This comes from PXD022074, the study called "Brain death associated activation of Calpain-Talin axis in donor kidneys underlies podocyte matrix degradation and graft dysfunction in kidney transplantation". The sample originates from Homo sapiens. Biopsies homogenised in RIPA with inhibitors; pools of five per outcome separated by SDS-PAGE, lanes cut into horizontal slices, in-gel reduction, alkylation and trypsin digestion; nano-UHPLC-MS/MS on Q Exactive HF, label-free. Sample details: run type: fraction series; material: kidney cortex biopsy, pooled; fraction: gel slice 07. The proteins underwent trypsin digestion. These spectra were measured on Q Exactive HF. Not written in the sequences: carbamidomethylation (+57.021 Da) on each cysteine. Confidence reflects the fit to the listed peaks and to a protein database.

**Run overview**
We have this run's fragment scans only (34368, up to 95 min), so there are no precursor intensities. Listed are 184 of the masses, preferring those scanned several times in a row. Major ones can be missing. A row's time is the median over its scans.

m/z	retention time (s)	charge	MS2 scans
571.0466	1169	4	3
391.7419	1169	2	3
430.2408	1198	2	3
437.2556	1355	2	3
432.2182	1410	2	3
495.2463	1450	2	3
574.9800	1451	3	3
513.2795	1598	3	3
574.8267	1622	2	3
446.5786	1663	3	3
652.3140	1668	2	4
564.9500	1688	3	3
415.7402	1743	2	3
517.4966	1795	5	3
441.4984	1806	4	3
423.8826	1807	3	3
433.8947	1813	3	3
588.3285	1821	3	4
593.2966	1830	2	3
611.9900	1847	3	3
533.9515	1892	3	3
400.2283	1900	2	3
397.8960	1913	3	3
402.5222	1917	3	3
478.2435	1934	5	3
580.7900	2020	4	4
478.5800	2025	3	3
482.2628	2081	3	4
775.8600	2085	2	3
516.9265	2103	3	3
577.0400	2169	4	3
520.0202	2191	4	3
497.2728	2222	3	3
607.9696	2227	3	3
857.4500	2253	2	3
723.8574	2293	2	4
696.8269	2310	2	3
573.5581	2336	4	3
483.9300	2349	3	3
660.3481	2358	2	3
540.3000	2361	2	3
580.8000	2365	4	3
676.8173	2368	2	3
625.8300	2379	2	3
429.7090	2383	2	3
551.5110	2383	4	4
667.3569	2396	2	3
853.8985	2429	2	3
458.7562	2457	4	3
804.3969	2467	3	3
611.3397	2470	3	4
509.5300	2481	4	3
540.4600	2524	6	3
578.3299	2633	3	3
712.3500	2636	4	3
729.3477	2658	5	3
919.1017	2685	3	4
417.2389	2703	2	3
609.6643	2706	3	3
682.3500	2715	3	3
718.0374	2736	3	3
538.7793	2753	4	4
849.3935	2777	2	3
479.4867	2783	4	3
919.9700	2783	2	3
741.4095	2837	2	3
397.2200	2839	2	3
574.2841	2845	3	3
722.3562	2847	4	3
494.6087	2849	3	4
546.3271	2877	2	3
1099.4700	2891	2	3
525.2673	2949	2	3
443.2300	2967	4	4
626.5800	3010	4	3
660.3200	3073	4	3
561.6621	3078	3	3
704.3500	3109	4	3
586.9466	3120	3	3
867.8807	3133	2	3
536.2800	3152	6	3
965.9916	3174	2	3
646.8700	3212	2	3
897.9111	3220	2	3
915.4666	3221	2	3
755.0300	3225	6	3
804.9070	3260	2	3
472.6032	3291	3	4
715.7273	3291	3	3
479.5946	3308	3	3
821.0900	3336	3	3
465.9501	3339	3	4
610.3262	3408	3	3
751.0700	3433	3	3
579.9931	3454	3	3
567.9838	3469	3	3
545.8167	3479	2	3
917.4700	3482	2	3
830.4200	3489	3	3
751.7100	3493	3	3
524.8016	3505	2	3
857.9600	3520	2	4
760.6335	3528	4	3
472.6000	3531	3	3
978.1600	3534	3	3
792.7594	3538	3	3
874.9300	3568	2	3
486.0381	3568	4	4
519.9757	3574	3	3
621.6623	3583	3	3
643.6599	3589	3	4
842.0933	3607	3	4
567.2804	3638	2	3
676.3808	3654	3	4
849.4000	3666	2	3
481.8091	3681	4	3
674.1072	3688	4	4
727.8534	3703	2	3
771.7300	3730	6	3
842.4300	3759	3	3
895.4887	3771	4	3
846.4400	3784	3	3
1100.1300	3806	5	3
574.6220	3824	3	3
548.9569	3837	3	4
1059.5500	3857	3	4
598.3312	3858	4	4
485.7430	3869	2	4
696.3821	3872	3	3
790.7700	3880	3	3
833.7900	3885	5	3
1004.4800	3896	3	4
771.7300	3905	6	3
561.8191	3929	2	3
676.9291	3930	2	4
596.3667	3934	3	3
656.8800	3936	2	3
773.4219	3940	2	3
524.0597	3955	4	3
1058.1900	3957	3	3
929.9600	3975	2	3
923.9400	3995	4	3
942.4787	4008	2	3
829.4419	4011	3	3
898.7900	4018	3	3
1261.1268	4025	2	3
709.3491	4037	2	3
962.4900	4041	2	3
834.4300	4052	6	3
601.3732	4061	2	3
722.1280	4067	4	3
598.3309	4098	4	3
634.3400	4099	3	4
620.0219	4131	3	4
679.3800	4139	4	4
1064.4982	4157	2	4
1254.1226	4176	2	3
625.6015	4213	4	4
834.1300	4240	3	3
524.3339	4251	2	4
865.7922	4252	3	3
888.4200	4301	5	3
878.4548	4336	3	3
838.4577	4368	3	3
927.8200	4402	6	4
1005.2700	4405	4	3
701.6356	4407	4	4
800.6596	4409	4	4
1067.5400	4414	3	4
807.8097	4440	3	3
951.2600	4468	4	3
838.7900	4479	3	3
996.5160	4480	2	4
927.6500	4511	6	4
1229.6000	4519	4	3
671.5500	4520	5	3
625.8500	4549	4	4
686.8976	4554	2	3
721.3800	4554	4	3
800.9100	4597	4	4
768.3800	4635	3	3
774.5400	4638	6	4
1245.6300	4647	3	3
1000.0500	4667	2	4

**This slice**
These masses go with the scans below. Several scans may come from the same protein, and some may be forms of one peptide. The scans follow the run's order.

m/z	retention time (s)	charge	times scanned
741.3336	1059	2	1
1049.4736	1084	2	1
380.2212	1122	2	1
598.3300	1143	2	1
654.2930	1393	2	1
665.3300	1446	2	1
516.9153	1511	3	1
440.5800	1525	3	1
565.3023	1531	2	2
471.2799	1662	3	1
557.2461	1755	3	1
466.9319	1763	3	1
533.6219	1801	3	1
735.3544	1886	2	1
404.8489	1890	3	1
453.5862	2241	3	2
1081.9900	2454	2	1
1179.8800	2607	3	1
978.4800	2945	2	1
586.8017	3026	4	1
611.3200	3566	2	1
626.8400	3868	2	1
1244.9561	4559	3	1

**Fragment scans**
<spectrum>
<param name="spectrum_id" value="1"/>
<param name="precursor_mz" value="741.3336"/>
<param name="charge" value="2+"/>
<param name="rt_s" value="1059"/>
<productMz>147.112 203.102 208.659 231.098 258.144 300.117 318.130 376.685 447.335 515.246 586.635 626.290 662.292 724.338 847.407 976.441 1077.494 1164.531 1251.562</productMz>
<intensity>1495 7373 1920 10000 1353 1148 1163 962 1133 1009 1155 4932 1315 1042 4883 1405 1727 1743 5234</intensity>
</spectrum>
Annotation: 147.112 [y1] | 662.292 [y5] | 847.407 [y7] | 976.441 [y8] | 1077.494 [y9] | 1164.531 [y10] | 1251.562 [y11] | 626.290 [y11^2] | 231.098 [b2] | 318.130 [b3] | 258.144 [y2-H2O] | 515.246 [y4-H2O] | 300.117 [b3-H2O] | 203.102 [a2]
Putative peptide: TESSTEGKEQEEK, 0.99
From: Matrin-3 (MATR3, P43243)

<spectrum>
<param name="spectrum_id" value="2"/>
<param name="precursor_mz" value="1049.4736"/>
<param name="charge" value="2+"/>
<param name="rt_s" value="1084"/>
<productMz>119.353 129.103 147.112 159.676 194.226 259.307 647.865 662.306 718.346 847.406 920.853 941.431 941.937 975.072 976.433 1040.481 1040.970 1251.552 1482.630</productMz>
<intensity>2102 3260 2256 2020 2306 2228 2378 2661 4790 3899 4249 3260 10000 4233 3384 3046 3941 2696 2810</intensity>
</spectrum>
Against scan 1, the neutral mass is about 616.28 Da heavier. Recurring here: that scan's y1, y5 and y7.
Annotation: 147.112 [y1] | 662.306 [y5] | 847.406 [y7] | 941.431 [y17^2] | 718.346 [b7] | 1251.552 [b12] | 976.433 [b18^2] | 129.103 [y1-H2O] | 1040.481 [precursor-H2O^2] | 1040.970 [precursor-NH3^2]
Putative peptide: TDGSQKTESSTEGKEQEEK, 0.90
From: Matrin-3 (MATR3, P43243)

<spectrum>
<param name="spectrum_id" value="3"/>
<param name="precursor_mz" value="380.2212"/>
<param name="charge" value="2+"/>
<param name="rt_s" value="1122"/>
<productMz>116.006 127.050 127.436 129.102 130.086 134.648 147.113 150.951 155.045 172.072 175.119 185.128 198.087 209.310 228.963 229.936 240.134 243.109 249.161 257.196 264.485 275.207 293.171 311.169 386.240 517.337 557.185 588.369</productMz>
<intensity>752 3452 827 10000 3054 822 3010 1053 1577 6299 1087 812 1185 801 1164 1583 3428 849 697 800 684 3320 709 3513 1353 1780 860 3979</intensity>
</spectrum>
Annotation: 147.113 [y1] | 275.207 [y2] | 517.337 [y4] | 588.369 [y5] | 172.072 [b2] | 243.109 [b3] | 129.102 [y1-H2O] | 130.086 [y1-NH3] | 257.196 [y2-H2O] | 386.240 [y3-H2O] | 155.045 [b2-NH3] | 185.128 [internal AL]
Putative peptide: GNALEKK, 0.98
From: Focal adhesion kinase 1 (PTK2, Q05397)

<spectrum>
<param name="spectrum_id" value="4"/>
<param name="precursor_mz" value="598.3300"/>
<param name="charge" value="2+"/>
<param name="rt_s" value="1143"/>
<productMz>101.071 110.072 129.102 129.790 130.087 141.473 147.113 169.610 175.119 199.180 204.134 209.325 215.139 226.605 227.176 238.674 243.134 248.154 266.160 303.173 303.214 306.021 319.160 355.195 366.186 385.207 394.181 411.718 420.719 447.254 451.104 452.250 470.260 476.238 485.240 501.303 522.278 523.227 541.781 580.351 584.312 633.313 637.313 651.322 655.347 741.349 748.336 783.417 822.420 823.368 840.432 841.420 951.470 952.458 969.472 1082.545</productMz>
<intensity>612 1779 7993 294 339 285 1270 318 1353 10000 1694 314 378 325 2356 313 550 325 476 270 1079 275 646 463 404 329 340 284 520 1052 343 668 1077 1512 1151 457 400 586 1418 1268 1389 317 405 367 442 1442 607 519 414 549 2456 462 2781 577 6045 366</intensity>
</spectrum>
Annotation: 147.113 [y1] | 204.134 [y2] | 319.160 [y3] | 447.254 [y4] | 584.312 [y5] | 655.347 [y6] | 783.417 [y8] | 840.432 [y9] | 420.719 [y9^2] | 969.472 [y10] | 485.240 [y10^2] | 1082.545 [y11] | 541.781 [y11^2] | 227.176 [b2] | 470.260 [b5] | 129.102 [y1-H2O] | 130.087 [y1-NH3] | 822.420 [y9-H2O] | 411.718 [y9-H2O^2] | 951.470 [y10-H2O] | 952.458 [y10-NH3] | 476.238 [y10-H2O^2] | 452.250 [b5-H2O] | 199.180 [a2] | 215.139 [internal IE-CO] | 243.134 [internal IE] | 266.160 [internal HK] | 110.072 [Imm-H]
Putative peptide: IIEGGAAHKDGK, 0.90
From: Disks large homolog 1 (DLG1, Q12959)

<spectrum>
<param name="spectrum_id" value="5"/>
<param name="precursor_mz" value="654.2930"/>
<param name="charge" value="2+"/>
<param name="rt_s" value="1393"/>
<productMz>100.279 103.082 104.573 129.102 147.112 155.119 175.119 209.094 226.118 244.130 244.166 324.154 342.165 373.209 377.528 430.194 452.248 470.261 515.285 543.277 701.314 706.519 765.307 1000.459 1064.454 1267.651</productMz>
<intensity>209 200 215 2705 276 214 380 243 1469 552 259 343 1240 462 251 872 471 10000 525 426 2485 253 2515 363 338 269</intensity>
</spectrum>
Annotation: 147.112 [y1] | 765.307 [y7] | 1064.454 [y10] | 244.130 [b2] | 430.194 [b4] | 543.277 [b5] | 129.102 [y1-H2O] | 701.314 [y7-CH4SO] | 1000.459 [y10-CH4SO] | 226.118 [b2-H2O] | 515.285 [a5]
Putative peptide: DKGEIPDDM[+15.9949]GSK, 0.90
From: Disks large homolog 1 (DLG1, Q12959)

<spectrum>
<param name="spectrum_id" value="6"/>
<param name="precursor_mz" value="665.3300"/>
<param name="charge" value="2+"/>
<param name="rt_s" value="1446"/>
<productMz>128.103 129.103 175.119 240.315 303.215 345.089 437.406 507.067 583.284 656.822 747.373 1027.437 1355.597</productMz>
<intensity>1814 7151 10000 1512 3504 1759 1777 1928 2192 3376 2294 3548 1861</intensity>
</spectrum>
Annotation: 175.119 [y1] | 303.215 [y2] | 747.373 [y5] | 583.284 [b5] | 1027.437 [b8] | 656.822 [precursor-NH3^2]
Putative peptide: VPRDDWEEKR, 0.90
From: Matrin-3 (MATR3, P43243)

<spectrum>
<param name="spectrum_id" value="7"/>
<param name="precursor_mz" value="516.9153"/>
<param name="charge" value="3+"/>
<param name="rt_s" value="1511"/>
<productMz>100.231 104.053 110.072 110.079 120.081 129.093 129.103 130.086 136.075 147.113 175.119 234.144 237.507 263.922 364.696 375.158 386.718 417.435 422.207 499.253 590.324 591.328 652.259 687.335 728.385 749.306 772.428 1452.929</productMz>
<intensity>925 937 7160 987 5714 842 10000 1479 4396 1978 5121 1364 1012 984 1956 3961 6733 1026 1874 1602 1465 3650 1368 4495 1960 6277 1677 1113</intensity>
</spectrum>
Annotation: 147.113 [y1] | 234.144 [y2] | 422.207 [y4] | 652.259 [y6] | 749.306 [y7] | 375.158 [y7^2] | 687.335 [b6] | 129.103 [y1-H2O] | 130.086 [y1-NH3] | 104.053 [Imm-M]
Putative peptide: TRDKGEIPDDMGSK, 0.90
From: Disks large homolog 1 (DLG1, Q12959)

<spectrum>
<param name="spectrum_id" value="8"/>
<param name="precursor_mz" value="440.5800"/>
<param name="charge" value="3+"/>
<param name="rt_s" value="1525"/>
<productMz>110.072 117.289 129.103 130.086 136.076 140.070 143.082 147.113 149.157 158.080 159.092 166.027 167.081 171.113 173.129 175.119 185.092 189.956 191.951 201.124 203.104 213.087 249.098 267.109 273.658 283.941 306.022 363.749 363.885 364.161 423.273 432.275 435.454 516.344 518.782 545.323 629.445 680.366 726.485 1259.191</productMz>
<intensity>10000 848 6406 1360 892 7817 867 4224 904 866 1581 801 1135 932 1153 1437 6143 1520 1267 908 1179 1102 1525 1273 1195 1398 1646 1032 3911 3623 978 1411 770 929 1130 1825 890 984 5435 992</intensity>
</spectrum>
Annotation: 147.113 [y1] | 516.344 [y4] | 726.485 [y6] | 363.749 [y6^2] | 432.275 [y7^2] | 545.323 [y9^2] | 363.885 [y9^3] | 129.103 [y1-H2O] | 130.086 [y1-NH3] | 213.087 [b2-H2O] | 203.104 [a2] | 364.161 [internal PEH] | 110.072 [Imm-H]
Putative peptide: ETPEHPLKQIK, 0.90
From: Cell cycle and apoptosis regulator protein 2 (CCAR2, Q8N163)

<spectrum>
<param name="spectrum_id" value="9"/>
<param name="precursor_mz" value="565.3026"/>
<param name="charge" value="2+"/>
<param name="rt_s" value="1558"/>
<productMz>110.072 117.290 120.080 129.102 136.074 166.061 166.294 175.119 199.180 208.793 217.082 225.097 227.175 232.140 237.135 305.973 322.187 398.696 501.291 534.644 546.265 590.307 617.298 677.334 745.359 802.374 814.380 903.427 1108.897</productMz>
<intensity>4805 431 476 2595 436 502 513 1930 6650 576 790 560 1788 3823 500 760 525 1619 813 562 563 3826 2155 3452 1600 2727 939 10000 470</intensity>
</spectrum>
Annotation: 175.119 [y1] | 232.140 [y2] | 546.265 [y5] | 617.298 [y6] | 745.359 [y8] | 802.374 [y9] | 903.427 [y10] | 227.175 [b2] | 199.180 [a2]
Putative peptide: IITGGAAAQDGR, 0.99
From: Disks large homolog 1 (DLG1, Q12959)

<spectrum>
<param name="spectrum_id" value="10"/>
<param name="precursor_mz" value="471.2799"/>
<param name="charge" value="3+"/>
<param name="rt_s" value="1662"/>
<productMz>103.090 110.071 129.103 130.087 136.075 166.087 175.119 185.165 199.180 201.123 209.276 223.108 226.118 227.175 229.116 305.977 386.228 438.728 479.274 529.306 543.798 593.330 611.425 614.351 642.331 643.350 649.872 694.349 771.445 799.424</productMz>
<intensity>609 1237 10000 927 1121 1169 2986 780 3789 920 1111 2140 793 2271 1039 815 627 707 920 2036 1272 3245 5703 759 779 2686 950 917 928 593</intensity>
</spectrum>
Annotation: 529.306 [y4] | 643.350 [y5] | 771.445 [y6] | 386.228 [y6^2] | 479.274 [y8^2] | 543.798 [y9^2] | 593.330 [y10^2] | 649.872 [y11^2] | 227.175 [b2] | 129.103 [y1-H2O] | 130.087 [y1-NH3] | 199.180 [a2]
Putative peptide: ILVESVKNPERK, 0.99
From: Pleckstrin homology domain-containing family A member 7 (PLEKHA7, Q6IQ23)

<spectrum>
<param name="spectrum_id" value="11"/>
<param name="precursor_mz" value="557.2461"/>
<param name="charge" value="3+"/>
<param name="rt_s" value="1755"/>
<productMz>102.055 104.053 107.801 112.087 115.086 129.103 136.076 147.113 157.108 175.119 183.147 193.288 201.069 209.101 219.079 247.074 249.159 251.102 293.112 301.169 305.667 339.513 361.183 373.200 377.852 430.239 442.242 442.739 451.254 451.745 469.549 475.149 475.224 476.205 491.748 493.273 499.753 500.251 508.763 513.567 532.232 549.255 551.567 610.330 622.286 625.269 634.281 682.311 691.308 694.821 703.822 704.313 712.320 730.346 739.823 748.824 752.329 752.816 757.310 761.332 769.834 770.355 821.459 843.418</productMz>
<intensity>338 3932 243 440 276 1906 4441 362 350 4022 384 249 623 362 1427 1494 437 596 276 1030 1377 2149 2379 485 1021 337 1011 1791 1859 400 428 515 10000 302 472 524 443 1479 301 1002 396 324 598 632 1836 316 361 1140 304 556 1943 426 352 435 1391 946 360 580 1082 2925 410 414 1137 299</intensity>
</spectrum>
Annotation: 175.119 [y1] | 361.183 [y3] | 476.205 [y4] | 373.200 [y6^2] | 451.254 [y7^2] | 508.763 [y8^2] | 712.320 [y11^2] | 475.224 [y11^3] | 769.834 [y12^2] | 513.567 [y12^3] | 247.074 [b2] | 157.108 [y1-H2O] | 442.242 [y7-H2O^2] | 442.739 [y7-NH3^2] | 499.753 [y8-H2O^2] | 500.251 [y8-NH3^2] | 622.286 [y10-NH3^2] | 703.822 [y11-NH3^2] | 761.332 [y12-NH3^2] | 219.079 [a2] | 551.567 [precursor-NH3^3] | 293.112 [internal YE] | 102.055 [Imm-E] | 104.053 [Imm-M] | 112.087 [Imm-R-NH3] | 136.076 [Imm-Y]
Putative peptide: MDYEDDRLRDGER, 0.99
From: Matrin-3 (MATR3, P43243)

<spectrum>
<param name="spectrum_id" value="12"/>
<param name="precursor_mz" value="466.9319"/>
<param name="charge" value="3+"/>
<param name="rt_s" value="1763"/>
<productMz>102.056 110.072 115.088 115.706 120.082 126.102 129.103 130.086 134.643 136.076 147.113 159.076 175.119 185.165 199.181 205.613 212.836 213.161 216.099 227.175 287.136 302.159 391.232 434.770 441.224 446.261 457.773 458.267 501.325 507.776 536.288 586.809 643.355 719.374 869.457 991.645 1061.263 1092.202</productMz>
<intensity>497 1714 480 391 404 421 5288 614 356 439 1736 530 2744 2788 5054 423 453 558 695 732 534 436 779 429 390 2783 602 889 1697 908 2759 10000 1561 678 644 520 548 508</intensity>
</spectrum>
Relative to scan 9, this peptide measures about 269.18 Da heavier. Recurring here: scan 9's b2 and y1. Shifted by that mass: that scan's y2 to 501.325 (y4 here).
Annotation: 175.119 [y1] | 501.325 [y4] | 507.776 [y10^2] | 536.288 [y11^2] | 586.809 [y12^2] | 643.355 [y13^2] | 227.175 [b2] | 869.457 [y8-NH3] | 199.181 [a2] | 159.076 [internal TG] | 216.099 [internal TGG] | 287.136 [internal TGGA]
Putative peptide: IITGGAAAQDGRLR, 0.90
From: Disks large homolog 1 (DLG1, Q12959)

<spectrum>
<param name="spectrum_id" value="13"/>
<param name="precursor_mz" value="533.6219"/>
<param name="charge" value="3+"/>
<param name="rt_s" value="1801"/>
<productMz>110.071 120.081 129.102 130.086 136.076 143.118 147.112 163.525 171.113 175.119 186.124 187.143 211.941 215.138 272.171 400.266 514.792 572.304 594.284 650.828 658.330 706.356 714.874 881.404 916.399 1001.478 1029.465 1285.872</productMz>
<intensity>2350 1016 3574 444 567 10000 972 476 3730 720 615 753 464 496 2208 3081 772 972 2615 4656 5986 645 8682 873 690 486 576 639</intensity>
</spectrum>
Annotation: 147.112 [y1] | 400.266 [y3] | 514.792 [y8^2] | 572.304 [y9^2] | 658.330 [y11^2] | 714.874 [y12^2] | 171.113 [b2] | 129.102 [y1-H2O] | 130.086 [y1-NH3] | 706.356 [y12-NH3^2] | 143.118 [a2] | 187.143 [internal IT-CO] | 215.138 [internal IT]
Putative peptide: AVLGDDEITREPRK, 0.90
From: Disks large homolog 1 (DLG1, Q12959)

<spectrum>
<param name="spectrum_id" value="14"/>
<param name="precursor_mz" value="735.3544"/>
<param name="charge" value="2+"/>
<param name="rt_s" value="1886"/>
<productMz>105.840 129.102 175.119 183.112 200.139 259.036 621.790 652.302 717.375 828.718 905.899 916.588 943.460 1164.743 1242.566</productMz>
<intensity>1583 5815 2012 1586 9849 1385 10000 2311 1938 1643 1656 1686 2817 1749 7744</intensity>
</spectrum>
Annotation: 175.119 [y1] | 652.302 [y5] | 943.460 [y7] | 1242.566 [y10] | 621.790 [y10^2] | 200.139 [a2]
Putative peptide: NLPSDYKYAQDR, 0.90
From: Pleckstrin homology domain-containing family A member 7 (PLEKHA7, Q6IQ23)

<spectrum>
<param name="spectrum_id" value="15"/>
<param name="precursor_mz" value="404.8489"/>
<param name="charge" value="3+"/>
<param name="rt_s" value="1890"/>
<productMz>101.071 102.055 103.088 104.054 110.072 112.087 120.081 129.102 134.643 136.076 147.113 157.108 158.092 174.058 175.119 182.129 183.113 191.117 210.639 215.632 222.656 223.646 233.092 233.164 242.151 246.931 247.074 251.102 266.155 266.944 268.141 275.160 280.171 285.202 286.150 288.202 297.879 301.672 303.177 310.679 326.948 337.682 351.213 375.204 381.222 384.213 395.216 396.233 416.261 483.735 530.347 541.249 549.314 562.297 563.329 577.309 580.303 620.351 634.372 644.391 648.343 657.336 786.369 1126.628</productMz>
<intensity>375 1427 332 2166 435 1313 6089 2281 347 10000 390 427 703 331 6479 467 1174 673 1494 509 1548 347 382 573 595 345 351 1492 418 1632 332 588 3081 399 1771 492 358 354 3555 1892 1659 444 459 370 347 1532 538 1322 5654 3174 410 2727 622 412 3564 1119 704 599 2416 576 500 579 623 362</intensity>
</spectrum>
Relative to scan 11, this peptide measures about 457.19 Da lighter. Recurring here: that scan's b2 and y1. Shifted by that mass, divided by the ion's charge: that scan's y7^2 to 222.656 (y3^2 here), y8^2 to 280.171 (y4^2 here), y11^2 to 483.735 (y7^2 here), y12^2 to 541.249 (y8^2 here).
Annotation: 175.119 [y1] | 288.202 [y2] | 222.656 [y3^2] | 280.171 [y4^2] | 337.682 [y5^2] | 483.735 [y7^2] | 541.249 [y8^2] | 247.074 [b2] | 157.108 [y1-H2O] | 158.092 [y1-NH3] | 657.336 [y5-NH3] | 786.369 [y6-NH3] | 102.055 [Imm-E] | 104.054 [Imm-M] | 112.087 [Imm-R-NH3] | 136.076 [Imm-Y]
Putative peptide: MDYEDDRLR, 0.99
From: Matrin-3 (MATR3, P43243)

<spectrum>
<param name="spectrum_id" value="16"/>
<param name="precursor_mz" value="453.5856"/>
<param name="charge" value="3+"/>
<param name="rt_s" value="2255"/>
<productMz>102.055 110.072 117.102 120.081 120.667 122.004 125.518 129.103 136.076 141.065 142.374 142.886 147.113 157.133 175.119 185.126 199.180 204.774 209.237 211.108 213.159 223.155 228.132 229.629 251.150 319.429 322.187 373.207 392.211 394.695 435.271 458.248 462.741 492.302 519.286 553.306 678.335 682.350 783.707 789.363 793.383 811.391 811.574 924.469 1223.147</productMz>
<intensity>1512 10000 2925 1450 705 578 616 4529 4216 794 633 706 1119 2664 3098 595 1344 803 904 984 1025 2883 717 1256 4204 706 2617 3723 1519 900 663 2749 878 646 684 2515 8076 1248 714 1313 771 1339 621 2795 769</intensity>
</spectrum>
Annotation: 147.113 [y1] | 553.306 [y4] | 682.350 [y5] | 811.391 [y6] | 924.469 [y7] | 462.741 [y7^2] | 519.286 [y8^2] | 392.211 [y9^3] | 185.126 [b2] | 322.187 [b3] | 435.271 [b4] | 129.103 [y1-H2O] | 793.383 [y6-H2O] | 157.133 [a2] | 102.055 [Imm-E] | 110.072 [Imm-H] | 136.076 [Imm-Y]
Putative peptide: ALHLLEEYRSK, 0.99
From: Disks large homolog 1 (DLG1, Q12959)

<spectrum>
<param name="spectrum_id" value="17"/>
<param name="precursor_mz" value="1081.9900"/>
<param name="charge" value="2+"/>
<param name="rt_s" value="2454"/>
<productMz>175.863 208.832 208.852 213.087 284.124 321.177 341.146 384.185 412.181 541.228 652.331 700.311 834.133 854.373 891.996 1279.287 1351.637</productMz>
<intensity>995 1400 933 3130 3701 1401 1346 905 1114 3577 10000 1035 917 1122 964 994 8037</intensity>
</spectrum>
Annotation: 321.177 [y3] | 652.331 [y6] | 854.373 [y8] | 1351.637 [y13] | 213.087 [internal PD] | 284.124 [internal APD] | 341.146 [internal PDAG] | 412.181 [internal PDAGA] | 541.228 [internal PDAGAE]
Putative peptide: EAAPDAGAEPITADSDPAYSSK, 0.60
From: Cell cycle and apoptosis regulator protein 2 (CCAR2, Q8N163), if the peptide is right

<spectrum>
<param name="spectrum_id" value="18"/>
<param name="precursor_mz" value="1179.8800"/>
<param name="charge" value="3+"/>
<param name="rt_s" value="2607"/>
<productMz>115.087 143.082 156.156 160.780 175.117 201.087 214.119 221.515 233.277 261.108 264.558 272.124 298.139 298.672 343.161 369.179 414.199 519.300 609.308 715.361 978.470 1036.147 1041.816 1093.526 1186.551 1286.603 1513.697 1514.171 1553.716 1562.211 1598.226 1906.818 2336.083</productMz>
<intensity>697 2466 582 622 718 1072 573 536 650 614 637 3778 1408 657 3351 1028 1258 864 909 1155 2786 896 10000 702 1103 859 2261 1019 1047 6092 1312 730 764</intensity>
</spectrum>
Annotation: 175.117 [y1] | 519.300 [y4] | 609.308 [y11^2] | 715.361 [y13^2] | 978.470 [y18^2] | 1093.526 [y20^2] | 1186.551 [y22^2] | 1513.697 [y28^2] | 1562.211 [y29^2] | 143.082 [b2] | 272.124 [b3] | 343.161 [b4] | 414.199 [b5] | 1553.716 [y29-NH3^2] | 115.087 [a2] | 201.087 [internal AE] | 369.179 [internal EAAP]
Putative peptide: AAEAAPPTQEAQGETEPTEQAPDALEQAADTSRR with an M+1 precursor, 0.85
From: Cell cycle and apoptosis regulator protein 2 (CCAR2, Q8N163)

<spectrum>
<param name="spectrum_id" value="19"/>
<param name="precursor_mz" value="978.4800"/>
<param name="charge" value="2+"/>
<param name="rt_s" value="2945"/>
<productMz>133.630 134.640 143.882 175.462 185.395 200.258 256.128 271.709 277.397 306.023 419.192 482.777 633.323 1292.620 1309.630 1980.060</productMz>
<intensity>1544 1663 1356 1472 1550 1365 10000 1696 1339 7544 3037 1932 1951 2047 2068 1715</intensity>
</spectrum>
Annotation: 633.323 [y6] | 1309.630 [y12] | 256.128 [b3] | 419.192 [b4] | 1292.620 [y12-NH3]
Putative peptide: [+42.0106]-AAAYLDPNLNHTPNSSTK, 0.60
From: Focal adhesion kinase 1 (PTK2, Q05397), if the peptide is right

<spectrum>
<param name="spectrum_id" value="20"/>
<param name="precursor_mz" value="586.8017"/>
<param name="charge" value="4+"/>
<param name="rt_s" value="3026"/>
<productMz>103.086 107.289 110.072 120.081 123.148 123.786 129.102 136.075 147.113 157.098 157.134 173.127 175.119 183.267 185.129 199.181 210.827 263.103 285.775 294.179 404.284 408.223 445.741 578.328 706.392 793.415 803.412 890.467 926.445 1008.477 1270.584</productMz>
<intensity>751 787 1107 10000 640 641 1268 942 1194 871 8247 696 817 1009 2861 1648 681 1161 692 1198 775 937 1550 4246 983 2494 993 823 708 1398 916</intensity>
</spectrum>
Annotation: 147.113 [y1] | 294.179 [y2] | 408.223 [y3] | 578.328 [y5] | 706.392 [y6] | 793.415 [y7] | 890.467 [y8] | 445.741 [y8^2] | 185.129 [b2] | 129.102 [y1-H2O] | 157.134 [a2] | 263.103 [internal FD] | 120.081 [Imm-F] | 136.075 [Imm-Y]
Putative peptide: ALFDYDKTKDSGLPSQGLNFK, 0.90
From: Disks large homolog 1 (DLG1, Q12959)

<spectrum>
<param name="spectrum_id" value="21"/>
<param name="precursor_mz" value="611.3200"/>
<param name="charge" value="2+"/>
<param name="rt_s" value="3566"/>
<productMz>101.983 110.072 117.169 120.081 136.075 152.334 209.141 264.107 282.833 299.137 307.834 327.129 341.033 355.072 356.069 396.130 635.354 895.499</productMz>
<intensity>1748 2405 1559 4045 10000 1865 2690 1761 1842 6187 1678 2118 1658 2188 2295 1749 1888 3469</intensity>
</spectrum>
Annotation: 635.354 [y5] | 895.499 [y7] | 327.129 [b2] | 299.137 [a2] | 120.081 [Imm-F] | 136.075 [Imm-Y]
Putative peptide: YYFILSPYR, 0.90
From: Up-regulator of cell proliferation (URGCP, Q8TCY9)

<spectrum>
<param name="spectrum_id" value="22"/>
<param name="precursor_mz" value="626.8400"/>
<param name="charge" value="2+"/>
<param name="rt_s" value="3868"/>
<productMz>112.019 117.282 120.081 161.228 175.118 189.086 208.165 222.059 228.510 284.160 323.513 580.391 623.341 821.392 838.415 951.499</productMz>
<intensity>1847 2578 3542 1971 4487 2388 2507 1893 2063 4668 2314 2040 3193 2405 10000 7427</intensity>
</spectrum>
Annotation: 175.118 [y1] | 623.341 [y5] | 838.415 [y7] | 951.499 [y8] | 189.086 [b2] | 821.392 [y7-NH3] | 284.160 [b3-H2O] | 120.081 [Imm-F]
Putative peptide: STLLNTMFGLR, 0.99
From: Up-regulator of cell proliferation (URGCP, Q8TCY9)

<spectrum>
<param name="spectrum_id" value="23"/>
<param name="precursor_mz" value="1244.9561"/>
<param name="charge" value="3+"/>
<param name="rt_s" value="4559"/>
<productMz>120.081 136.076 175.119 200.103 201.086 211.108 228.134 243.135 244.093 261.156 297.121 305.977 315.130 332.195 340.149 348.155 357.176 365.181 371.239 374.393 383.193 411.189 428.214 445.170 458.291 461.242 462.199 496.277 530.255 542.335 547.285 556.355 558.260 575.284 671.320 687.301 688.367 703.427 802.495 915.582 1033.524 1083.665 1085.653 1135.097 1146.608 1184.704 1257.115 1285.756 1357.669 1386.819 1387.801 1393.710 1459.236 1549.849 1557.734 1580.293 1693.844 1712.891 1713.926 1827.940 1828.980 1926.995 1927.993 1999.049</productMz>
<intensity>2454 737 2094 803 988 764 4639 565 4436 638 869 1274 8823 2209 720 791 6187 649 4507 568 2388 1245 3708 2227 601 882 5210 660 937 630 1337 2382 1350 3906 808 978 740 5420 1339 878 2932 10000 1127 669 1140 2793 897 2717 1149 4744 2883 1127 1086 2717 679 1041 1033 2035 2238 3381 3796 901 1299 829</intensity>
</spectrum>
Annotation: 175.119 [y1] | 371.239 [y3] | 556.355 [y5] | 703.427 [y6] | 802.495 [y7] | 915.582 [y8] | 458.291 [y8^2] | 1083.665 [y10] | 542.335 [y10^2] | 1184.704 [y11] | 1285.756 [y12] | 1386.819 [y13] | 1549.849 [y14] | 1827.940 [y16] | 1926.995 [y17] | 1357.669 [y25^2] | 228.134 [b2] | 357.176 [b3] | 428.214 [b4] | 575.284 [b5] | 688.367 [b6] | 211.108 [b2-NH3] | 340.149 [b3-NH3] | 411.189 [b4-NH3] | 558.260 [b5-NH3] | 547.285 [a5] | 200.103 [internal AQ] | 201.086 [internal EA] | 243.135 [internal IE] | 244.093 [internal NE] | 297.121 [internal NEA-H2O] | 315.130 [internal NEA] | 332.195 [internal AFI] | 348.155 [internal EAF] | 462.199 [internal NEAF] | 120.081 [Imm-F] | 136.076 [Imm-Y] | 1927.993 [y17 M+1]
Putative peptide: INEAFIEMATTEDAQAAVDYYTTTPALVFGKPVR, 0.99
From: Matrin-3 (MATR3, P43243)

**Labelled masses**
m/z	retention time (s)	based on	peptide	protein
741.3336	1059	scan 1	TESSTEGKEQEEK	MATR3
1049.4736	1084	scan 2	TDGSQKTESSTEGKEQEEK	MATR3
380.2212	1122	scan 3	GNALEKK	PTK2
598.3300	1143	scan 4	IIEGGAAHKDGK	DLG1
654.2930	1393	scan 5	DKGEIPDDM[+15.9949]GSK	DLG1
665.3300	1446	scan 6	VPRDDWEEKR	MATR3
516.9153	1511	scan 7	TRDKGEIPDDMGSK	DLG1
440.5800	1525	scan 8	ETPEHPLKQIK	CCAR2
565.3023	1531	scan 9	IITGGAAAQDGR	DLG1
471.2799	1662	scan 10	ILVESVKNPERK	PLEKHA7
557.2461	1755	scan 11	MDYEDDRLRDGER	MATR3
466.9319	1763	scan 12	IITGGAAAQDGRLR	DLG1
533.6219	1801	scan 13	AVLGDDEITREPRK	DLG1
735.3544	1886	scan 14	NLPSDYKYAQDR	PLEKHA7
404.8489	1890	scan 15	MDYEDDRLR	MATR3
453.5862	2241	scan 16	ALHLLEEYRSK	DLG1
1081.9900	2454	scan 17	EAAPDAGAEPITADSDPAYSSK (uncertain)	CCAR2, if the peptide is right
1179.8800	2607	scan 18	AAEAAPPTQEAQGETEPTEQAPDALEQAADTSRR with an M+1 precursor	CCAR2
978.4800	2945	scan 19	[+42.0106]-AAAYLDPNLNHTPNSSTK (uncertain)	PTK2, if the peptide is right
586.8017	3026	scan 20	ALFDYDKTKDSGLPSQGLNFK	DLG1
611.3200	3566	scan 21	YYFILSPYR	URGCP
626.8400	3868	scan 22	STLLNTMFGLR	URGCP
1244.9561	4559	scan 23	INEAFIEMATTEDAQAAVDYYTTTPALVFGKPVR	MATR3

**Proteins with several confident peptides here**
- Scans 1, 2, 6, 11, 15 and 23: 6 peptides of Matrin-3 (MATR3, P43243). These scans cover residues 173-182, 217-229, 434-467 and 612-630 of its 847 residues.
- Scans 4, 5, 7, 9, 12, 13, 16 and 20: 8 peptides of Disks large homolog 1 (DLG1, Q12959). These scans cover residues 11-21, 258-271, 353-364, 453-466, 588-608 and 664-677 of its 904 residues.
- Scans 8 and 18: 2 peptides of Cell cycle and apoptosis regulator protein 2 (CCAR2, Q8N163). These scans cover residues 337-347 and 447-480 of its 923 residues. Scan 17 may belong here too.
- Scans 10 and 14: 2 peptides of Pleckstrin homology domain-containing family A member 7 (PLEKHA7, Q6IQ23). These scans cover residues 490-501 and 831-842 of its 1121 residues.
- Scans 21 and 22: 2 peptides of Up-regulator of cell proliferation (URGCP, Q8TCY9). These scans cover residues 383-391 and 706-716 of its 931 residues.